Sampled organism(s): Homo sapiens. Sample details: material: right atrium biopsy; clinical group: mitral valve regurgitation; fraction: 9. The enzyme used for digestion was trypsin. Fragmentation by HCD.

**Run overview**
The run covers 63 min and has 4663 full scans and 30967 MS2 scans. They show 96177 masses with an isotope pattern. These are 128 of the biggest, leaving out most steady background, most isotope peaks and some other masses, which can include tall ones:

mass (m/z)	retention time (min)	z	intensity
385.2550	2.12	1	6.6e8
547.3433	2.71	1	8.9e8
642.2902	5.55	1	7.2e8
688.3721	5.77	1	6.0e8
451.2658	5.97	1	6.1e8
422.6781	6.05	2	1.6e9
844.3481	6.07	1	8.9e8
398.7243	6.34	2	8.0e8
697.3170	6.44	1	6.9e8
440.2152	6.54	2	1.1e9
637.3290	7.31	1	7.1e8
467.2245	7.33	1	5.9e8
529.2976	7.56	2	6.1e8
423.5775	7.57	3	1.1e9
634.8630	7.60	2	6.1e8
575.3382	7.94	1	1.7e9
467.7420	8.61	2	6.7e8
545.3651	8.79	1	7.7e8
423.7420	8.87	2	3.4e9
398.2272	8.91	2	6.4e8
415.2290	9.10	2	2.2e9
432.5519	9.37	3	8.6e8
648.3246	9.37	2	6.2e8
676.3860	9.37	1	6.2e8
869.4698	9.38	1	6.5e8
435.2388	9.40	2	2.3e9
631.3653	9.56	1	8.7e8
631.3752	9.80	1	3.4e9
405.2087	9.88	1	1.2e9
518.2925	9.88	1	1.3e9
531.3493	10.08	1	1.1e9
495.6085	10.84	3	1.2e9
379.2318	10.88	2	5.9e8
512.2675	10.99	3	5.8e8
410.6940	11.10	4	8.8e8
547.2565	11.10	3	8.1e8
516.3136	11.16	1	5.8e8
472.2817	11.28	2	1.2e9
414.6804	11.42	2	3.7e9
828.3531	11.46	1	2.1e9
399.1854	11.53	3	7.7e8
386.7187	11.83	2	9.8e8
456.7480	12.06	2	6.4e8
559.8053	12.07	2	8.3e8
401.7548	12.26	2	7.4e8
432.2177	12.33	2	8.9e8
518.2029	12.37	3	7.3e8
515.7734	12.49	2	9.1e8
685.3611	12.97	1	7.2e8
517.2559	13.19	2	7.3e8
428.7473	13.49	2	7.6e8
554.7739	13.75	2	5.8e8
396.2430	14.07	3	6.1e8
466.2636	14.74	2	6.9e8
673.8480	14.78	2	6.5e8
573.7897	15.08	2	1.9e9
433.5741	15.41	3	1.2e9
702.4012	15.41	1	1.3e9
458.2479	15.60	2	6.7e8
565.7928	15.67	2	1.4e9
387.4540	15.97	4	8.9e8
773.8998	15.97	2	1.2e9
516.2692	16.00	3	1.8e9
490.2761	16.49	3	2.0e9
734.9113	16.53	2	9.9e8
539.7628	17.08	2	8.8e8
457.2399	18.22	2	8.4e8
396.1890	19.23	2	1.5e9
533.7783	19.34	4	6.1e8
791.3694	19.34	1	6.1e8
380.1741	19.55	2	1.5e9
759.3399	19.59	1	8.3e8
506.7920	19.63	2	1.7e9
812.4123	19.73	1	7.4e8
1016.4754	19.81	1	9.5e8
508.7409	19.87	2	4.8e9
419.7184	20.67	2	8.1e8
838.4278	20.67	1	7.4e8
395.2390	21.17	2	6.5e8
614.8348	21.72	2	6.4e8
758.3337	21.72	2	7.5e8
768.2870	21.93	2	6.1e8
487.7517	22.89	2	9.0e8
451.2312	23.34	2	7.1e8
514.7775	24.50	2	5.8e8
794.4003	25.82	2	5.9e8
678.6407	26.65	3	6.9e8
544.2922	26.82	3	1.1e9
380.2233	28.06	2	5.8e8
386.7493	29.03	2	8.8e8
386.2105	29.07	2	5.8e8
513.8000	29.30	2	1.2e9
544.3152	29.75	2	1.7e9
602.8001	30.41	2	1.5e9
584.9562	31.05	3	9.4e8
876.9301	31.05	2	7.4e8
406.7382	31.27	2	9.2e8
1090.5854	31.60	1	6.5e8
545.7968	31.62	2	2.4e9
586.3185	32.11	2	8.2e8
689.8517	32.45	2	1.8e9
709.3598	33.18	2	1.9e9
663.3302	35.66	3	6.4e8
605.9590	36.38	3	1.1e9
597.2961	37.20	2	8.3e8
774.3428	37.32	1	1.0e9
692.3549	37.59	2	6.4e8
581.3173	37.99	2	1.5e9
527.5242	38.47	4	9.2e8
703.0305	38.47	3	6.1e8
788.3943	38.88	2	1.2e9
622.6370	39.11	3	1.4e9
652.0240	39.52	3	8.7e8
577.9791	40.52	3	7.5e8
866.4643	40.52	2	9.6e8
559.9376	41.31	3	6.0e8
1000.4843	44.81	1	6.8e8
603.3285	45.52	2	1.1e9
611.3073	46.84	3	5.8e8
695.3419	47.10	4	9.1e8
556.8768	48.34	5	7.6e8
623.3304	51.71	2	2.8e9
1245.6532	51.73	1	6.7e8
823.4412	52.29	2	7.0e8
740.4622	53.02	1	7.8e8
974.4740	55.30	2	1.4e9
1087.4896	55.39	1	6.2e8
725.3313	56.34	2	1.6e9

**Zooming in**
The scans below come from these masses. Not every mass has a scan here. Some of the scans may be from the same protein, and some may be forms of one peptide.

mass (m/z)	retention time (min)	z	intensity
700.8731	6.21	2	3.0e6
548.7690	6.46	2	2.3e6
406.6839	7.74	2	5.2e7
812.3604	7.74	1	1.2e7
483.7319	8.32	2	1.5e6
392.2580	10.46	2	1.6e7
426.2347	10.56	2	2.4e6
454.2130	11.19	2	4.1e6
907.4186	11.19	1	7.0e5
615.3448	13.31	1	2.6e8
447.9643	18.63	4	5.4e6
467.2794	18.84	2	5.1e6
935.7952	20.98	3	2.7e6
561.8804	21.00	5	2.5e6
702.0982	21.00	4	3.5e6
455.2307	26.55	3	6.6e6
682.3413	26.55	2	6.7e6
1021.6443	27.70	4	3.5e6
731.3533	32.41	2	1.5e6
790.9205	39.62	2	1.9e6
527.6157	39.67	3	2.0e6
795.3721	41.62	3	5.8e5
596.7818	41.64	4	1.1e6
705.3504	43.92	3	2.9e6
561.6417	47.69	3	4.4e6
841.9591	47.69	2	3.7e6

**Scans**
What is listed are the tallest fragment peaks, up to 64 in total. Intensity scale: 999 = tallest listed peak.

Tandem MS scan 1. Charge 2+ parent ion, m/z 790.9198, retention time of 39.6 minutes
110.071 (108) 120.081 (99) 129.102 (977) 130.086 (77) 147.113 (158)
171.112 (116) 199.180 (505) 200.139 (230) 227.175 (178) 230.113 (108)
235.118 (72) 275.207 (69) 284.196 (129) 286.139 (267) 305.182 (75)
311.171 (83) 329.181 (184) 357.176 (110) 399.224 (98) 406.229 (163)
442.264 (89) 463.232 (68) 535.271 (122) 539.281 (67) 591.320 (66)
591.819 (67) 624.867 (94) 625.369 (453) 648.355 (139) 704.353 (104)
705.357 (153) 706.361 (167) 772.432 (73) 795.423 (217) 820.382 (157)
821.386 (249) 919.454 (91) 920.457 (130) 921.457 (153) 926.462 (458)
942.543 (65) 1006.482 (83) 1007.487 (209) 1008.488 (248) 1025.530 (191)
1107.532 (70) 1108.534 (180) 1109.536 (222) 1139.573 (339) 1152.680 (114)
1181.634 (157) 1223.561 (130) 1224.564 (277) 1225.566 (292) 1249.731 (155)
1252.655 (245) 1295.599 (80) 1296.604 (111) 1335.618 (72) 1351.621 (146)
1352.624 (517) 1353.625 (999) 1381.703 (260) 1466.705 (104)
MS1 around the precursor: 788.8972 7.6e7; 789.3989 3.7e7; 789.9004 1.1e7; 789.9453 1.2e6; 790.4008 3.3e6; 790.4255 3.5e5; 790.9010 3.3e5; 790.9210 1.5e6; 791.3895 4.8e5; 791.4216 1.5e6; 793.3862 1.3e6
Putative peptide: AKELNVMFIETSAK, 0.99
Source protein: Ras-related protein Rab-6A (RAB6A, P20340)
Peak labels: 120.081 [immonium F], 129.102 [y1-H2O], 130.086 [y1-NH3], 147.113 [y1], 200.139 [b2], 305.182 [y3], 311.171 [b3-H2O], 329.181 [b3], 357.176 [int(ELN)], 406.229 [y4], 442.264 [b4], 535.271 [y5], 539.281 [b5-NH3], 648.355 [y6], 795.423 [y7], 926.462 [y8], 1025.530 [y9], 1139.573 [y10], 1252.655 [y11], 1381.703 [y12]

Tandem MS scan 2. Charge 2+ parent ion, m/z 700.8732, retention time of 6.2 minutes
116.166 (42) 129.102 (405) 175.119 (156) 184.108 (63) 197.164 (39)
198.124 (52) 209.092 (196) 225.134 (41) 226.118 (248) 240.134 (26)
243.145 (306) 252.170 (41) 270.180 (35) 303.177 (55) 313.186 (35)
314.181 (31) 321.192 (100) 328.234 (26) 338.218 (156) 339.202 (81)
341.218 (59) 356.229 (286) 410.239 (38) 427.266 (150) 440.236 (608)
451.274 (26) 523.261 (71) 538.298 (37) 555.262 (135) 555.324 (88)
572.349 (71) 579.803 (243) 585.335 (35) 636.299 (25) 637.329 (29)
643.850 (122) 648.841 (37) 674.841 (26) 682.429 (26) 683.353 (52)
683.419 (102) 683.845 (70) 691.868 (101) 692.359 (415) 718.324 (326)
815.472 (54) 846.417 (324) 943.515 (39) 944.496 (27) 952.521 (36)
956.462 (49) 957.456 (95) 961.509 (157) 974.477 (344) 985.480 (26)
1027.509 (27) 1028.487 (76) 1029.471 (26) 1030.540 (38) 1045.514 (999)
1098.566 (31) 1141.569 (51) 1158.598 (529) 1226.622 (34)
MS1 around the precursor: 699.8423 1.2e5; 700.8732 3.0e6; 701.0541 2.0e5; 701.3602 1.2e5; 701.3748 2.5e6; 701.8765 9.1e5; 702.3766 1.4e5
Putative peptide: NKLAQKYDHQR, 0.99
Source protein: Calponin-1 (CNN1, P51911)
Peak labels: 175.119 [y1], 225.134 [b2-H2O], 226.118 [b2-NH3], 243.145 [b2], 303.177 [y2], 313.186 [int(LAQ)], 328.234 [a3], 338.218 [b3-H2O], 339.202 [b3-NH3], 356.229 [b3], 410.239 [b4-NH3], 427.266 [b4], 440.236 [y3], 523.261 [y8++], 538.298 [b5-NH3], 555.262 [y4], 555.324 [b5], 579.803 [y9++], 643.850 [y10++], 683.419 [b6], 691.868 [precursor-H2O++], 692.359 [precursor-NH3++], 718.324 [y5], 846.417 [y6], 956.462 [y7-H2O], 957.456 [y7-NH3], 961.509 [b8], 974.477 [y7], 1027.509 [y8-H2O], 1028.487 [y8-NH3], 1045.514 [y8], 1098.566 [b9], 1141.569 [y9-NH3], 1158.598 [y9], 1226.622 [b10]

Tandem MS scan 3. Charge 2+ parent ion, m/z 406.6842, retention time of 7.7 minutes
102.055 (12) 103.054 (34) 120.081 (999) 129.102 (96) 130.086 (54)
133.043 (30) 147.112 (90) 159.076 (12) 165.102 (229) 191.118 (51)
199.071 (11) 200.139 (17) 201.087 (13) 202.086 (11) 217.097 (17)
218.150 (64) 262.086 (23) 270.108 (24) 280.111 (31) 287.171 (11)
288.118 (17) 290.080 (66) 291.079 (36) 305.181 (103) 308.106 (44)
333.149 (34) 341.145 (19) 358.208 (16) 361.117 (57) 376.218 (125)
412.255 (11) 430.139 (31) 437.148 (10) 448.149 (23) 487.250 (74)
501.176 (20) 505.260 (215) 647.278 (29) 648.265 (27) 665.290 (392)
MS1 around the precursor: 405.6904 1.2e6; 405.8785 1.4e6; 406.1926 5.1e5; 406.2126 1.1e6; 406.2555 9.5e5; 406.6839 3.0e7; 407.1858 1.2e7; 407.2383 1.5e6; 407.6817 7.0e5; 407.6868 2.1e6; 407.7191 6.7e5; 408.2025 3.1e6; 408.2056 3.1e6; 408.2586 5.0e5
Putative peptide: FC[Carbamidomethyl]EASAK, 0.99
Source protein: Ras-related protein Rab-12 (RAB12, Q6IQ22)
Peak labels: 102.055 [immonium E], 120.081 [immonium F], 129.102 [y1-H2O], 130.086 [y1-NH3], 133.043 [immonium C(cam)], 147.112 [y1], 159.076 [int(AS)], 200.139 [y2-H2O], 201.087 [int(EA)], 218.150 [y2], 262.086 [int(C[Carbamidomethyl]E-CO)], 270.108 [int(EAS-H2O)], 280.111 [a2], 287.171 [y3-H2O], 288.118 [int(EAS)], 290.080 [int(C[Carbamidomethyl]E)], 305.181 [y3], 308.106 [b2], 333.149 [y6++], 358.208 [y4-H2O], 361.117 [int(C[Carbamidomethyl]EA)], 376.218 [y4], 437.148 [b3], 448.149 [int(C[Carbamidomethyl]EAS)], 487.250 [y5-H2O], 505.260 [y5], 647.278 [y6-H2O], 648.265 [y6-NH3], 665.290 [y6]

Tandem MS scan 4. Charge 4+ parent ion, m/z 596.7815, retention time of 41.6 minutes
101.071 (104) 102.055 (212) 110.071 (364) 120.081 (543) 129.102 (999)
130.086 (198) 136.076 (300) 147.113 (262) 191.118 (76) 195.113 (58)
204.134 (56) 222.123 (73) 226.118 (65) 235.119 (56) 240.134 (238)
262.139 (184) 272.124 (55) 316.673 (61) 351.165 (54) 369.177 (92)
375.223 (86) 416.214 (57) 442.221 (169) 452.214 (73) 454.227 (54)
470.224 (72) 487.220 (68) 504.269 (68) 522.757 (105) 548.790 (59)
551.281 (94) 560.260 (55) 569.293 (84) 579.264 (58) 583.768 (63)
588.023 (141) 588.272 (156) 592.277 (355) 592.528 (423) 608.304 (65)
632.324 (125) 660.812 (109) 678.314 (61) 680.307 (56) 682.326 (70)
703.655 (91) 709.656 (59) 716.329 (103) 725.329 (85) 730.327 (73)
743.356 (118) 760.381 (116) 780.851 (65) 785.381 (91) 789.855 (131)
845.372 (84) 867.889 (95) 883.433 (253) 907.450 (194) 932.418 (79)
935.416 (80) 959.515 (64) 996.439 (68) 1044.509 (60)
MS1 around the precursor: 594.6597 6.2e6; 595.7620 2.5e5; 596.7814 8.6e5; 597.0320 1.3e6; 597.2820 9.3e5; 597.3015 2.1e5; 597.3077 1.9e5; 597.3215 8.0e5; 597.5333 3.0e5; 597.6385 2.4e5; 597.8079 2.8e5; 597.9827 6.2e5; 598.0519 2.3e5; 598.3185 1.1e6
Putative peptide: EKEKYQEEFEHFQQELDK, 0.99
Source protein: Protein ERGIC-53 (LMAN1, P49257)
Peak labels: 101.071 [immonium Q], 102.055 [a1], 110.071 [immonium H], 120.081 [immonium F], 129.102 [y1-H2O], 130.086 [y1-NH3], 136.076 [immonium Y], 147.113 [y1], 240.134 [b2-H2O], 262.139 [y2], 369.177 [b3-H2O], 375.223 [y3], 454.227 [y7++], 504.269 [y4], 522.757 [y8++], 592.277 [precursor-H2O++++], 592.528 [precursor-NH3++++], 632.324 [y5], 660.812 [y10++], 709.656 [y16+++], 716.329 [y11-H2O++], 725.329 [y11++], 730.327 [b11-H2O++], 743.356 [y6-NH3], 760.381 [y6], 780.851 [y12-H2O++], 789.855 [y12++], 845.372 [y13-NH3++], 867.889 [b13-H2O++], 907.450 [y7], 932.418 [b14-NH3++], 935.416 [y14++], 996.439 [b15-H2O++], 1044.509 [y8]

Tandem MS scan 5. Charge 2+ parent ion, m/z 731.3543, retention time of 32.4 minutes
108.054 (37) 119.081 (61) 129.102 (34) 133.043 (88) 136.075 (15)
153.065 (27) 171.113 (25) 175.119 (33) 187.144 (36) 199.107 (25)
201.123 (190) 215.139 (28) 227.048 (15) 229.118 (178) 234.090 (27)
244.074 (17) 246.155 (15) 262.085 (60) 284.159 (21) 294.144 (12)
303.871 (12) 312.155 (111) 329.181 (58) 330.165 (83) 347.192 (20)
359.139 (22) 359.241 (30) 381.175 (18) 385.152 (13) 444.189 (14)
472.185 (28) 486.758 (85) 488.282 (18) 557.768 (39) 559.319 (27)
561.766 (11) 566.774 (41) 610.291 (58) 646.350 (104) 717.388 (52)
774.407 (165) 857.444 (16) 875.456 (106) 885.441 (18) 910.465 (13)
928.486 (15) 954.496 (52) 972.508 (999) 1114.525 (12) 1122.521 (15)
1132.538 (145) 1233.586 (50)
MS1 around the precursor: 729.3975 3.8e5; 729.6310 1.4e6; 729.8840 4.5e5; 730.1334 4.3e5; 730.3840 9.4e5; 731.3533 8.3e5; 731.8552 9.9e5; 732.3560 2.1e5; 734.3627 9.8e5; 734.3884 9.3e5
Putative peptide: DLTC[Carbamidomethyl]PTGASAELAR, 0.99
Source protein: Carnosine synthase 1 (CARNS1, A5YM72)
Peak labels: 133.043 [immonium C(cam)], 171.113 [int(PT-CO)], 175.119 [y1], 187.144 [int(LT-CO)], 199.107 [int(PT)], 201.123 [a2], 215.139 [int(LT)], 229.118 [b2], 234.090 [int(TC[Carbamidomethyl]-CO)], 244.074 [int(TC[Carbamidomethyl]-H2O)], 246.155 [y2], 262.085 [int(TC[Carbamidomethyl])], 312.155 [b3-H2O], 330.165 [b3], 359.139 [int(TC[Carbamidomethyl]P)], 359.241 [y3], 472.185 [b4-H2O], 486.758 [y10++], 488.282 [y4], 557.768 [y11-H2O++], 559.319 [y5], 566.774 [y11++], 646.350 [y6], 717.388 [y7], 774.407 [y8], 857.444 [y9-H2O], 875.456 [y9], 954.496 [y10-H2O], 972.508 [y10], 1114.525 [y11-H2O], 1132.538 [y11], 1233.586 [y12]

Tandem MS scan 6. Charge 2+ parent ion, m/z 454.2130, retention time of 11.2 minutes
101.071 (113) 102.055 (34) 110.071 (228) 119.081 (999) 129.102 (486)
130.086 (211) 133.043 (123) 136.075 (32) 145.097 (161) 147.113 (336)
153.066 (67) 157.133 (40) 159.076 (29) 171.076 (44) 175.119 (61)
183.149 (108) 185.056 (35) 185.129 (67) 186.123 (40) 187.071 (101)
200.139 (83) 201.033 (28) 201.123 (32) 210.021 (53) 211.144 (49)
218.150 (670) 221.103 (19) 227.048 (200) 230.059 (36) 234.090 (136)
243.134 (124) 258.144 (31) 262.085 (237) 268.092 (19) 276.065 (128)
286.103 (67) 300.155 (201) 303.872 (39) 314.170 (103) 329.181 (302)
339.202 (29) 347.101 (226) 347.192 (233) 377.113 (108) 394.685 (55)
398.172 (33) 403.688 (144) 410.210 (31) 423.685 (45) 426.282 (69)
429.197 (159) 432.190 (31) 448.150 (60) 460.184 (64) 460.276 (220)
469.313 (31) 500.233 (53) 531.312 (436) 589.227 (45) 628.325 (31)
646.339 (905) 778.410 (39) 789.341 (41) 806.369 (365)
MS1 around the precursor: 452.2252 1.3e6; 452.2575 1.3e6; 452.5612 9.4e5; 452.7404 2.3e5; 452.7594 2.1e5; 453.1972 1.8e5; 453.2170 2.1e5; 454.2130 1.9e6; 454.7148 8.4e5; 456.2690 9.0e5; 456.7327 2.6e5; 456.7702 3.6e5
Putative peptide: TC[Carbamidomethyl]DALQ[Deamidated]AK, 0.99
Source protein: NAD(P) transhydrogenase, mitochondrial (NNT, Q13423)
Peak labels: 129.102 [y1-H2O], 130.086 [y1-NH3], 133.043 [immonium C(cam)], 147.113 [y1], 157.133 [int(AL-CO)], 159.076 [int(DA-CO)], 185.129 [int(AL)], 187.071 [int(DA)], 200.139 [y2-H2O], 201.123 [y2-NH3], 218.150 [y2], 234.090 [a2], 243.134 [int(LQ[Deamidated])], 262.085 [b2], 276.065 [int(C[Carbamidomethyl]D)], 300.155 [int(DAL)], 314.170 [int(ALQ[Deamidated])], 329.181 [y3-H2O], 347.101 [int(C[Carbamidomethyl]DA)], 347.192 [y3], 377.113 [b3], 394.685 [y7-H2O++], 403.688 [y7++], 429.197 [int(DALQ[Deamidated])], 448.150 [b4], 460.184 [int(C[Carbamidomethyl]DAL)], 460.276 [y4], 531.312 [y5], 628.325 [y6-H2O], 646.339 [y6], 789.341 [y7-NH3], 806.369 [y7]

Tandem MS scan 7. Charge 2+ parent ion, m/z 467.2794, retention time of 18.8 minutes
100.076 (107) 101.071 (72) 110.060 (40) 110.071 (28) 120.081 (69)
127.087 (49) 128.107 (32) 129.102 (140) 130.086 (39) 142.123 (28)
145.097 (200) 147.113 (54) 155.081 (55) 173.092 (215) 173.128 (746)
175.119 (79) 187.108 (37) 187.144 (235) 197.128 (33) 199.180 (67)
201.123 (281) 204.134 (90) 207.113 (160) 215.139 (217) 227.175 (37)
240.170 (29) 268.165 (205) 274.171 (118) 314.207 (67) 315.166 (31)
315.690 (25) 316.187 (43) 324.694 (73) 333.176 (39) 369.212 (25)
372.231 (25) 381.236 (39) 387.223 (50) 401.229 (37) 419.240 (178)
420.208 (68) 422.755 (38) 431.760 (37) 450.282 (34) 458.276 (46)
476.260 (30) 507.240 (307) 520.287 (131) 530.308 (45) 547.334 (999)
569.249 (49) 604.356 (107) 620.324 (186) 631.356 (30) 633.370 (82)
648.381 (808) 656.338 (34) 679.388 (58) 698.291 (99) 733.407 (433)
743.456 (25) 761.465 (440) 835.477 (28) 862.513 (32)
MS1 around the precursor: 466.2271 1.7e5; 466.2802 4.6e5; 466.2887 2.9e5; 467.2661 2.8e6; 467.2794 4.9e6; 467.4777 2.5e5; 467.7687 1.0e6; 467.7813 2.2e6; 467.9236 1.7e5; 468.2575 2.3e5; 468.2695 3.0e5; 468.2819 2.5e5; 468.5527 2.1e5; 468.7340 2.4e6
Putative peptide: ATITPFRK, 0.99
Source protein: NAD(P) transhydrogenase, mitochondrial (NNT, Q13423)
Peak labels: 120.081 [immonium F], 129.102 [y1-H2O], 130.086 [y1-NH3], 145.097 [a2], 147.113 [y1], 155.081 [b2-H2O], 173.092 [b2], 187.144 [int(TI-CO)], 197.128 [int(TI-H2O)], 215.139 [int(TI)], 268.165 [b3-H2O], 274.171 [y4++], 315.690 [y5-H2O++], 316.187 [int(TIT)], 324.694 [y5++], 369.212 [b4-H2O], 372.231 [y6-H2O++], 381.236 [y6++], 387.223 [b4], 401.229 [int(PFR)], 422.755 [y7-H2O++], 431.760 [y7++], 450.282 [y3], 458.276 [precursor-H2O++], 530.308 [y4-NH3], 547.334 [y4], 648.381 [y5], 743.456 [y6-H2O], 761.465 [y6], 862.513 [y7]

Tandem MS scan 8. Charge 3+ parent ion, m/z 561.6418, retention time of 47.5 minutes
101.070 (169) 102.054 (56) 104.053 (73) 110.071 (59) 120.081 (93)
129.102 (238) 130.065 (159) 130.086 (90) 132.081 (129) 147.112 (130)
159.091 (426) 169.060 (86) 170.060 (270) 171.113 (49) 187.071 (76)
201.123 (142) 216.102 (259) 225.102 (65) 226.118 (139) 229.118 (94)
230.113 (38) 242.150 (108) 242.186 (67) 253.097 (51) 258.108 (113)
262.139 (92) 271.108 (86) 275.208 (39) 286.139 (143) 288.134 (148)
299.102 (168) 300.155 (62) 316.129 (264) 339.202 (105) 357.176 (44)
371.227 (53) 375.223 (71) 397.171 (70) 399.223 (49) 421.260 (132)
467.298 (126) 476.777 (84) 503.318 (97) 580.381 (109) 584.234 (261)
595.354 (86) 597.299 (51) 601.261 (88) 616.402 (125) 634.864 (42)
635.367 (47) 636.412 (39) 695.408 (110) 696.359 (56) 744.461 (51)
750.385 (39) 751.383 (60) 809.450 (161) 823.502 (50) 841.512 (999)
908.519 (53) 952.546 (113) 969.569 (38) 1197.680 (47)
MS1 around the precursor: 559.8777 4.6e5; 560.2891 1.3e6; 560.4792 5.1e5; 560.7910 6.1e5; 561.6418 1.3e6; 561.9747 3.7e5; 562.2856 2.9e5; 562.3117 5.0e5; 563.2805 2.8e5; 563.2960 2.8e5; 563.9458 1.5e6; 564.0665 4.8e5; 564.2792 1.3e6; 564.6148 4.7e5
Putative peptide: WEVADLQPQLKIDK, 0.99
Source protein: Cytochrome b-c1 complex subunit 2, mitochondrial (UQCRC2, P22695)
Peak labels: 101.070 [immonium Q], 102.054 [immonium E], 129.102 [y1-H2O], 130.086 [y1-NH3], 147.112 [y1], 159.091 [immonium W], 171.113 [int(VA)], 187.071 [int(AD)], 201.123 [int(EV-CO)], 226.118 [int(QP)], 229.118 [int(EV)], 242.150 [int(LQ)], 242.186 [int(LK)], 262.139 [y2], 286.139 [int(VAD)], 288.134 [a2], 300.155 [int(EVA)], 316.129 [b2], 339.202 [int(LQP)], 357.176 [int(DLQ)], 375.223 [y3], 399.223 [int(VADL)], 421.260 [y7++], 467.298 [int(PQLK)], 476.777 [y8-NH3++], 503.318 [y4], 580.381 [int(PQLKI)], 601.261 [b5], 616.402 [y5], 634.864 [y11++], 635.367 [y11++ isotope], 695.408 [int(PQLKID)], 744.461 [y6], 823.502 [y7-H2O], 841.512 [y7], 952.546 [y8-NH3], 969.569 [y8], 1197.680 [y10]

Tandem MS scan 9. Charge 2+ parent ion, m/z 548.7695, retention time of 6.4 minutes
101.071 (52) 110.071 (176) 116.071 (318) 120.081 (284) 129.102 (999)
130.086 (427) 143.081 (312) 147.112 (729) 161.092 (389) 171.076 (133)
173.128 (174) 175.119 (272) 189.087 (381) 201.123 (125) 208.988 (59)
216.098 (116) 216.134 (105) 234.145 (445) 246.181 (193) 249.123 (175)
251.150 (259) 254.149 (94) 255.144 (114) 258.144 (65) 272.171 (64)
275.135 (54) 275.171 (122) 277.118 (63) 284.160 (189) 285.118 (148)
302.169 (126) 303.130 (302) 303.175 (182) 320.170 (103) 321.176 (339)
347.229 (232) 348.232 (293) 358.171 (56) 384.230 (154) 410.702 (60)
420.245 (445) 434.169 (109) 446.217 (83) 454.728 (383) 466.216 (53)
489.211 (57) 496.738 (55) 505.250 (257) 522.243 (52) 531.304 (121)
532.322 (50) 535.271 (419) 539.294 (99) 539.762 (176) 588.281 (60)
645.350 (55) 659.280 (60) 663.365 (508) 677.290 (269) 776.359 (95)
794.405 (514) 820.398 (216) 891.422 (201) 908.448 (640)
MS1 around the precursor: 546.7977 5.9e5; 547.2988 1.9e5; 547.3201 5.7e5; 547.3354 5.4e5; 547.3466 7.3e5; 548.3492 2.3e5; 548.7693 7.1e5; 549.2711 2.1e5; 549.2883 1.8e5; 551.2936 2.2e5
Putative peptide: STNMKDVSSK, 0.99
Source protein: Isoform 3 of Aspartyl/asparaginyl beta-hydroxylase (ASPH, Q12797-3)
Peak labels: 129.102 [y1-H2O], 130.086 [y1-NH3], 147.112 [y1], 161.092 [a2], 171.076 [b2-H2O], 189.087 [b2], 216.098 [int(TN)], 216.134 [y2-H2O], 234.145 [y2], 275.135 [a3], 285.118 [b3-H2O], 303.130 [b3], 321.176 [y3], 420.245 [y4], 434.169 [b4], 446.217 [y8-NH3++], 454.728 [y8++], 489.211 [int(NMKD)], 496.738 [y9-NH3++], 505.250 [y9++], 535.271 [y5], 539.762 [precursor-H2O++], 645.350 [y6-H2O], 659.280 [b6-H2O], 663.365 [y6], 677.290 [b6], 776.359 [b7], 794.405 [y7], 891.422 [y8-NH3], 908.448 [y8]

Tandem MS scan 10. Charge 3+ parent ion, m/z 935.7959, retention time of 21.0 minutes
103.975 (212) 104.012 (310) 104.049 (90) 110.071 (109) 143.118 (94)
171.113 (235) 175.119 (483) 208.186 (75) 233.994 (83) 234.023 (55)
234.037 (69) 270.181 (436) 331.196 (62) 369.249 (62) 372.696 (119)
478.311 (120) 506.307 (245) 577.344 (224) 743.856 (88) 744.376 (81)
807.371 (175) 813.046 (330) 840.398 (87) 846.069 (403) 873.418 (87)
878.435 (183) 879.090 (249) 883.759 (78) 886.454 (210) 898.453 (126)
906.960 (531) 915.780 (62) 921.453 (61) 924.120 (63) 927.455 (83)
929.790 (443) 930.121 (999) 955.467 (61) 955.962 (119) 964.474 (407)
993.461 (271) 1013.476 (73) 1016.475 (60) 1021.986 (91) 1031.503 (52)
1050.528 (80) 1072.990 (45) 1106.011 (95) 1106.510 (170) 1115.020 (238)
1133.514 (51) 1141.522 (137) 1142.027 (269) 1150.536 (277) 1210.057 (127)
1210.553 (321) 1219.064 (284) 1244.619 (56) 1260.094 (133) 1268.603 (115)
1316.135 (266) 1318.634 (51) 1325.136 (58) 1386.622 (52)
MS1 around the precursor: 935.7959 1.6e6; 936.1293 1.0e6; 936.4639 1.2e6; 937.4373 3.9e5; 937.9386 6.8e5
Putative peptide: AVVVHAGEDDLGRGGNQASVENGNAGRR, 0.90
Source protein: Extracellular superoxide dismutase [Cu-Zn] (SOD3, P08294)
Peak labels: 110.071 [immonium H], 143.118 [a2], 171.113 [b2], 175.119 [y1], 270.181 [b3], 369.249 [b4], 372.696 [y7++], 478.311 [a5], 506.307 [b5], 577.344 [b6], 743.856 [y15++], 846.069 [y25+++], 873.418 [y8], 878.435 [b9], 879.090 [y26+++], 898.453 [y18-NH3++], 906.960 [y18++], 929.790 [precursor-H2O+++], 930.121 [precursor-NH3+++], 955.467 [y9-NH3], 955.962 [y19-NH3++], 964.474 [y19++], 993.461 [b10], 1013.476 [y20-NH3++], 1021.986 [y20++], 1031.503 [b21++], 1106.011 [y22-H2O++], 1106.510 [y22-NH3++], 1115.020 [y22++], 1141.522 [y23-H2O++], 1142.027 [y23-NH3++], 1150.536 [y23++], 1210.057 [y24-H2O++], 1210.553 [y24-NH3++], 1219.064 [y24++], 1260.094 [y25-NH3++], 1268.603 [y25++], 1316.135 [b27++]

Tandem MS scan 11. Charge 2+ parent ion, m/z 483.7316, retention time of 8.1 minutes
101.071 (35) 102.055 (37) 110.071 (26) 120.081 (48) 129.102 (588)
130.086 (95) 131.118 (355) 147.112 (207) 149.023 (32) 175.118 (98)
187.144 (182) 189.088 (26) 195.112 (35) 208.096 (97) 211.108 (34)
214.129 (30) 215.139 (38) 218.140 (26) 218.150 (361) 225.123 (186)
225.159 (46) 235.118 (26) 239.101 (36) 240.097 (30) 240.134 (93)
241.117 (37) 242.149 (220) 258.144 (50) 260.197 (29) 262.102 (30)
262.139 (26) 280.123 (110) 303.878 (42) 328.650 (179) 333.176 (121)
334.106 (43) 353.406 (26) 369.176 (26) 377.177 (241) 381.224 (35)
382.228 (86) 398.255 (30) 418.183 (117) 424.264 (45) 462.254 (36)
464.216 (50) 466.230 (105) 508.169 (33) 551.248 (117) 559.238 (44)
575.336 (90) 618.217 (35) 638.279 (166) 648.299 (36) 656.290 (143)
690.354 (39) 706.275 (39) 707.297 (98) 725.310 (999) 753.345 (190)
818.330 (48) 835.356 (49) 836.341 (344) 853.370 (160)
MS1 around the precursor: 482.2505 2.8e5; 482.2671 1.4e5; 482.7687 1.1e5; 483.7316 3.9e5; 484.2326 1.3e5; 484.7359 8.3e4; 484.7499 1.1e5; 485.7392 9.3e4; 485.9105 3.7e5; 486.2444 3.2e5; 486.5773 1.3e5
Putative peptide: IQSSSMDAK, 0.99
Source protein: Engulfment and cell motility protein 1 (ELMO1, Q92556)
Peak labels: 101.071 [immonium Q], 129.102 [y1-H2O], 130.086 [y1-NH3], 147.112 [y1], 218.150 [y2], 225.123 [b2-NH3], 242.149 [b2], 262.102 [int(SSS)], 333.176 [y3], 334.106 [int(SMD)], 418.183 [y8-H2O++], 464.216 [y4], 551.248 [y5], 638.279 [y6], 707.297 [y7-H2O], 725.310 [y7], 835.356 [y8-H2O], 836.341 [y8-NH3], 853.370 [y8]

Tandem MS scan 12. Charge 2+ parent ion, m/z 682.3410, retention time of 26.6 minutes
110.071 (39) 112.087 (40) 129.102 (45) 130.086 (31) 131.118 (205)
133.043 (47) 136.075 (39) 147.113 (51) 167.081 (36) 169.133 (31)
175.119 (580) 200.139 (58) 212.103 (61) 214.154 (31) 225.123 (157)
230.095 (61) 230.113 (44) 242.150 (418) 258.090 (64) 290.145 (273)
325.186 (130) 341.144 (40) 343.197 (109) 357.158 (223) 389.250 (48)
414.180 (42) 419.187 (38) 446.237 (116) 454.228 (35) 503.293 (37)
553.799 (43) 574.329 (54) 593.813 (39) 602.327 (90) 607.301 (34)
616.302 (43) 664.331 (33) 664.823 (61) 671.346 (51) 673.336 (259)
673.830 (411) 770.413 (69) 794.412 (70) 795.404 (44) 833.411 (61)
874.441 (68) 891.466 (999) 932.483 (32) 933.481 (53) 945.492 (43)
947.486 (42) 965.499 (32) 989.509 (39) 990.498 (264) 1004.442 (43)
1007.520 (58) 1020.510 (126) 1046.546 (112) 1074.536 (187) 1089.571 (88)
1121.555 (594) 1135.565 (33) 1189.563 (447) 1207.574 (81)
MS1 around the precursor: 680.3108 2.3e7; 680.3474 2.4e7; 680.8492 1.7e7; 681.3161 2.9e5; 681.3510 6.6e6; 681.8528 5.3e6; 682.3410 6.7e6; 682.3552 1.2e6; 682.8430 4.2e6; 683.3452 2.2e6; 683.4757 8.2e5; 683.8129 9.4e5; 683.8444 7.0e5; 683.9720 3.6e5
Putative peptide: C[Carbamidomethyl]PVGYVLREDR, 0.99
Source protein: Fibrillin-1 (FBN1, P35555)
Peak labels: 112.087 [immonium R-NH3], 133.043 [a1], 136.075 [immonium Y], 175.119 [y1], 230.095 [a2], 258.090 [b2], 290.145 [y2], 357.158 [b3], 414.180 [b4], 419.187 [y3], 553.799 [y9++], 593.813 [y10-NH3++], 602.327 [y10++], 671.346 [y5-NH3], 673.336 [precursor-H2O++], 673.830 [precursor-NH3++], 770.413 [y6-NH3], 933.481 [y7-NH3], 945.492 [b8], 989.509 [y8-H2O], 990.498 [y8-NH3], 1007.520 [y8], 1046.546 [a9], 1074.536 [b9], 1089.571 [y9-NH3], 1189.563 [b10]

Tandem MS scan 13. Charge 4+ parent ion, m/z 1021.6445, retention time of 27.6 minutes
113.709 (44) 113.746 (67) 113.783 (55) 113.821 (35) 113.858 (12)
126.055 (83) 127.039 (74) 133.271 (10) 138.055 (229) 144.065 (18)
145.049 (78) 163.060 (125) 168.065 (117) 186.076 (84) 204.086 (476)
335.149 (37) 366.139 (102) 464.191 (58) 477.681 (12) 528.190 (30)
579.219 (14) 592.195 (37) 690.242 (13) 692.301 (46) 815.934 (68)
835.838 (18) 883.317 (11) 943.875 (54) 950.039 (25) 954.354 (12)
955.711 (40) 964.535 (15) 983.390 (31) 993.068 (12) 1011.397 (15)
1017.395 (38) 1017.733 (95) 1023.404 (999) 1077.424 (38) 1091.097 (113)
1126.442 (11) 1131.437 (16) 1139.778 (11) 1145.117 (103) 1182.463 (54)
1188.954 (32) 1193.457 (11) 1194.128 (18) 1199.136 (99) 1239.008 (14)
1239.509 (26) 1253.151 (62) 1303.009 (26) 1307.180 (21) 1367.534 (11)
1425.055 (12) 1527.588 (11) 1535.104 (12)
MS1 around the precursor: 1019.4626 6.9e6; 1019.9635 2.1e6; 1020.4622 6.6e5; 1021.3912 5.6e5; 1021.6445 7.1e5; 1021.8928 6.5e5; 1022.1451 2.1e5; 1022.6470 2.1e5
Putative peptide: C[Carbamidomethyl]RC[Carbamidomethyl]DSGFALDSEERN[Glycan:HexNAc2Hex5]C[Carbamidomethyl]TDIDEC[Carbamidomethyl]R with an M+2 precursor, 0.90
Source protein: Fibrillin-1 (FBN1, P35555)
Peak labels: 138.055 [HexNAc fragment], 144.065 [HexNAc fragment], 168.065 [HexNAc-2H2O], 186.076 [HexNAc-H2O], 204.086 [HexNAc], 335.149 [y2], 366.139 [HexHexNAc], 464.191 [y3], 477.681 [b8++], 528.190 [Hex2HexNAc], 579.219 [y4], 592.195 [b4], 692.301 [y5], 883.317 [b7], 954.354 [b8], 955.711 [Y0+++], 983.390 [y16-NH3++], 1023.404 [Y1+++], 1091.097 [Y2+++], 1145.117 [Y3+++], 1182.463 [b10], 1199.136 [Y4+++], 1253.151 [Y5+++], 1527.588 [b13]

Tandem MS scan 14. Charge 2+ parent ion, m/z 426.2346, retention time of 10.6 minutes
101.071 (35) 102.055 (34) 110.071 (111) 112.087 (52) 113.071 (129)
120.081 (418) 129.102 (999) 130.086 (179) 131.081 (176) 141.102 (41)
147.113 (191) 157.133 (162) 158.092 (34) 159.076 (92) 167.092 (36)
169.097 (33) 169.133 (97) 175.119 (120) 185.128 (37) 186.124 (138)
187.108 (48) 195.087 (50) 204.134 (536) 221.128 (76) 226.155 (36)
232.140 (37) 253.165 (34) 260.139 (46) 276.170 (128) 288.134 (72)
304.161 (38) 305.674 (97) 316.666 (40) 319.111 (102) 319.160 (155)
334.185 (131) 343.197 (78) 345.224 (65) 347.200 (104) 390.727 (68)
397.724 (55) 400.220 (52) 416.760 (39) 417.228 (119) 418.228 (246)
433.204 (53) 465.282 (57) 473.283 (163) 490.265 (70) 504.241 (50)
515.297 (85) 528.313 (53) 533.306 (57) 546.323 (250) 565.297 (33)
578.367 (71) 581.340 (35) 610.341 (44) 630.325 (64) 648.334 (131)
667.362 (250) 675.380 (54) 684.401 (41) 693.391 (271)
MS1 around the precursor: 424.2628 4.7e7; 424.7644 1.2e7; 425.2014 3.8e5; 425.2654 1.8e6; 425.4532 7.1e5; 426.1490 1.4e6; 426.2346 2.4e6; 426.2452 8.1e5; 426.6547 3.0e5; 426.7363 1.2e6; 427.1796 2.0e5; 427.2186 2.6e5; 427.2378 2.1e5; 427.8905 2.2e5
Putative peptide: GTFKVDGK, 0.99
Source protein: Galactose mutarotase (GALM, Q96C23)
Peak labels: 120.081 [immonium F], 129.102 [y1-H2O], 130.086 [y1-NH3], 131.081 [a2], 147.113 [y1], 159.076 [b2], 186.124 [y2-H2O], 187.108 [y2-NH3], 204.134 [y2], 276.170 [int(FK)], 288.134 [b3-H2O], 319.160 [y3], 343.197 [int(KVD)], 347.200 [y6++], 397.724 [y7++], 400.220 [y4-H2O], 417.228 [precursor-H2O++], 418.228 [y4], 490.265 [int(FKVD)], 515.297 [b5-H2O], 528.313 [y5-H2O], 533.306 [b5], 546.323 [y5], 630.325 [b6-H2O], 648.334 [b6], 675.380 [y6-H2O], 693.391 [y6]

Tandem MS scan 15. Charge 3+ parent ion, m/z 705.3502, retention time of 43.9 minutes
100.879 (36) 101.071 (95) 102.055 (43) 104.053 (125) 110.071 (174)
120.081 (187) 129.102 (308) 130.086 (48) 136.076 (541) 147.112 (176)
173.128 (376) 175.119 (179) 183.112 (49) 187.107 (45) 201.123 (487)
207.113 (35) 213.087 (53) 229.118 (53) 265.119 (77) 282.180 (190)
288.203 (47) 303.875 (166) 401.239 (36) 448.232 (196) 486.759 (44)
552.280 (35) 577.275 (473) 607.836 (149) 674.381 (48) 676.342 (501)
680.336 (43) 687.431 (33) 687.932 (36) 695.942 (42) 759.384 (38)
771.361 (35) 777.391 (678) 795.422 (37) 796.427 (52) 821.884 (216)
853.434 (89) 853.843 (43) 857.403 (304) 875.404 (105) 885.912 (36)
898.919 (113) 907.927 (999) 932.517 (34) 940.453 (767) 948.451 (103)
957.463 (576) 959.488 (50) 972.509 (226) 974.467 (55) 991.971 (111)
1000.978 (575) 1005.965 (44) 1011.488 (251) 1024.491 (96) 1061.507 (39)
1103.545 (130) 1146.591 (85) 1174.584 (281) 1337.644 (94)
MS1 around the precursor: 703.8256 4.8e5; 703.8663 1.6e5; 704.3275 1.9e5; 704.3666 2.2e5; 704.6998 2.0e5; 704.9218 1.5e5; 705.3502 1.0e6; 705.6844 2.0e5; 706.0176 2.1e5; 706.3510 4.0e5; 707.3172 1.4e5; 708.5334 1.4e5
Putative peptide: LSVTATRENMAYTVEC[Carbamidomethyl]LR, 0.99
Source protein: Cytochrome b-c1 complex subunit 2, mitochondrial (UQCRC2, P22695)
Peak labels: 102.055 [immonium E], 104.053 [immonium M], 136.076 [immonium Y], 173.128 [a2], 175.119 [y1], 183.112 [b2-H2O], 187.107 [int(SV)], 201.123 [b2], 229.118 [int(VE)], 265.119 [int(YT)], 282.180 [b3-H2O], 288.203 [y2], 401.239 [b4], 448.232 [y3], 486.759 [b9++], 552.280 [b10++], 577.275 [y4], 676.342 [y5], 759.384 [y6-H2O], 771.361 [y12++], 777.391 [y6], 821.884 [y13++], 857.403 [y14++], 898.919 [y15-H2O++], 907.927 [y15++], 940.453 [y7], 948.451 [y16-H2O++], 957.463 [y16++], 972.509 [b9], 991.971 [y17-H2O++], 1000.978 [y17++], 1011.488 [y8], 1103.545 [b10], 1146.591 [a11], 1174.584 [b11], 1337.644 [b12]

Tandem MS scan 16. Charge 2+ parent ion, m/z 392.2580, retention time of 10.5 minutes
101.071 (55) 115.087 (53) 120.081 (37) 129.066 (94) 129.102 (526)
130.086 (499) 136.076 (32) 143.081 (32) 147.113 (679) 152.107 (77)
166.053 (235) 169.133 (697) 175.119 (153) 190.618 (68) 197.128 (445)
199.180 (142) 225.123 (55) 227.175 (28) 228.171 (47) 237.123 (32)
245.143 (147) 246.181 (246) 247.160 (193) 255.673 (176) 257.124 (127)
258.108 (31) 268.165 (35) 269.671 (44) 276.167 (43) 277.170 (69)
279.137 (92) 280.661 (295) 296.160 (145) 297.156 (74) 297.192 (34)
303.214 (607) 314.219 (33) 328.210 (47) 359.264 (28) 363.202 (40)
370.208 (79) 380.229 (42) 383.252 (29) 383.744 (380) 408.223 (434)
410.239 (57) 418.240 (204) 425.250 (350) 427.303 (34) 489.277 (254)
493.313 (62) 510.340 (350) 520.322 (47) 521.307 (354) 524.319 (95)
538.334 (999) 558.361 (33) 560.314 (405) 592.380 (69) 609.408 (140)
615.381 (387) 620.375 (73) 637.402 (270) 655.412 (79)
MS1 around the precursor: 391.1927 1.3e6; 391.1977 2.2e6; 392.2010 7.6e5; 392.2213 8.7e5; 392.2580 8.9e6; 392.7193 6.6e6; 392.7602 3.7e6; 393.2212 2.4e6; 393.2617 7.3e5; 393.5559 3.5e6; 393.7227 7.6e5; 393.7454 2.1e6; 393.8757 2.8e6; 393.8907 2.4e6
Putative peptide: KPSKPVK, 0.75 or KPSPKVK, 0.05 or other, 0.20
Source protein: Vascular endothelial zinc finger 1 (VEZF1, Q14119), if the peptide is right
Peak labels, assuming the first: 129.102 [y1-H2O], 130.086 [y1-NH3], 147.113 [y1], 228.171 [y2-H2O], 246.181 [y2], 269.671 [b5++], 296.160 [b3-NH3], 328.210 [y6++], 383.252 [precursor-H2O++], 383.744 [precursor-NH3++], 410.239 [int(PSKP)], 510.340 [a5], 520.322 [b5-H2O], 521.307 [b5-NH3], 538.334 [b5], 558.361 [y5], 609.408 [a6], 620.375 [b6-NH3], 637.402 [b6], 655.412 [y6]

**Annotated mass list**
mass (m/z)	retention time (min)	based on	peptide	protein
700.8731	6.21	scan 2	NKLAQKYDHQR	CNN1
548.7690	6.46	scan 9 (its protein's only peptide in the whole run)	STNMKDVSSK	ASPH (rests on one peptide)
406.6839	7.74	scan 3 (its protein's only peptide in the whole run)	FC[Carbamidomethyl]EASAK	RAB12 (rests on one peptide)
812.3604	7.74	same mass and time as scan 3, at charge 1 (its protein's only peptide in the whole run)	FC[Carbamidomethyl]EASAK	RAB12 (rests on one peptide)
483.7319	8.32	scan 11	IQSSSMDAK	ELMO1
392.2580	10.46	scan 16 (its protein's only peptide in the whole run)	KPSKPVK (uncertain)	VEZF1, if the peptide is right (rests on one peptide)
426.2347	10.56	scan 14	GTFKVDGK	GALM
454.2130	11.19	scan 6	TC[Carbamidomethyl]DALQ[Deamidated]AK	NNT
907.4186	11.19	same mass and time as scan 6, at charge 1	TC[Carbamidomethyl]DALQ[Deamidated]AK	NNT
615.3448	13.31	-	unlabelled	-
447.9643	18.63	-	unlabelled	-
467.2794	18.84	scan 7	ATITPFRK	NNT
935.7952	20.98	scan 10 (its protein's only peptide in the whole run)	AVVVHAGEDDLGRGGNQASVENGNAGRR	SOD3 (rests on one peptide)
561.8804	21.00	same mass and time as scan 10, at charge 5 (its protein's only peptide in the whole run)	AVVVHAGEDDLGRGGNQASVENGNAGRR	SOD3 (rests on one peptide)
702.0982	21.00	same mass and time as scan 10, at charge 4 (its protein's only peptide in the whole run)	AVVVHAGEDDLGRGGNQASVENGNAGRR	SOD3 (rests on one peptide)
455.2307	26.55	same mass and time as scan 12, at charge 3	C[Carbamidomethyl]PVGYVLREDR	FBN1
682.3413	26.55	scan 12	C[Carbamidomethyl]PVGYVLREDR	FBN1
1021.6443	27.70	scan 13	C[Carbamidomethyl]RC[Carbamidomethyl]DSGFALDSEERN[Glycan:HexNAc2Hex5]C[Carbamidomethyl]TDIDEC[Carbamidomethyl]R with an M+2 precursor	FBN1
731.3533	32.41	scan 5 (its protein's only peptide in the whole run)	DLTC[Carbamidomethyl]PTGASAELAR	CARNS1 (rests on one peptide)
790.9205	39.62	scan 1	AKELNVMFIETSAK	RAB6A
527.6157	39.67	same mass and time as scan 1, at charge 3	AKELNVMFIETSAK	RAB6A
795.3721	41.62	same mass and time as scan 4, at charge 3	EKEKYQEEFEHFQQELDK	LMAN1
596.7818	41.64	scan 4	EKEKYQEEFEHFQQELDK	LMAN1
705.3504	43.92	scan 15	LSVTATRENMAYTVEC[Carbamidomethyl]LR	UQCRC2
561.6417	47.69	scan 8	WEVADLQPQLKIDK	UQCRC2
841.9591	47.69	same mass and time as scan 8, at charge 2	WEVADLQPQLKIDK	UQCRC2

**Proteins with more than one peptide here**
- Scans 6 and 7: 2 peptides of NAD(P) transhydrogenase, mitochondrial (NNT, Q13423). These scans cover residues 464-471 and 1072-1079 of its 1086 residues.
- Scans 8 and 15: 2 peptides of Cytochrome b-c1 complex subunit 2, mitochondrial (UQCRC2, P22695). These scans cover residues 110-127 and 149-162 of its 453 residues.
- Scans 12 and 13: 2 peptides of Fibrillin-1 (FBN1, P35555). These scans cover residues 1053-1075 and 2232-2242 of its 2871 residues.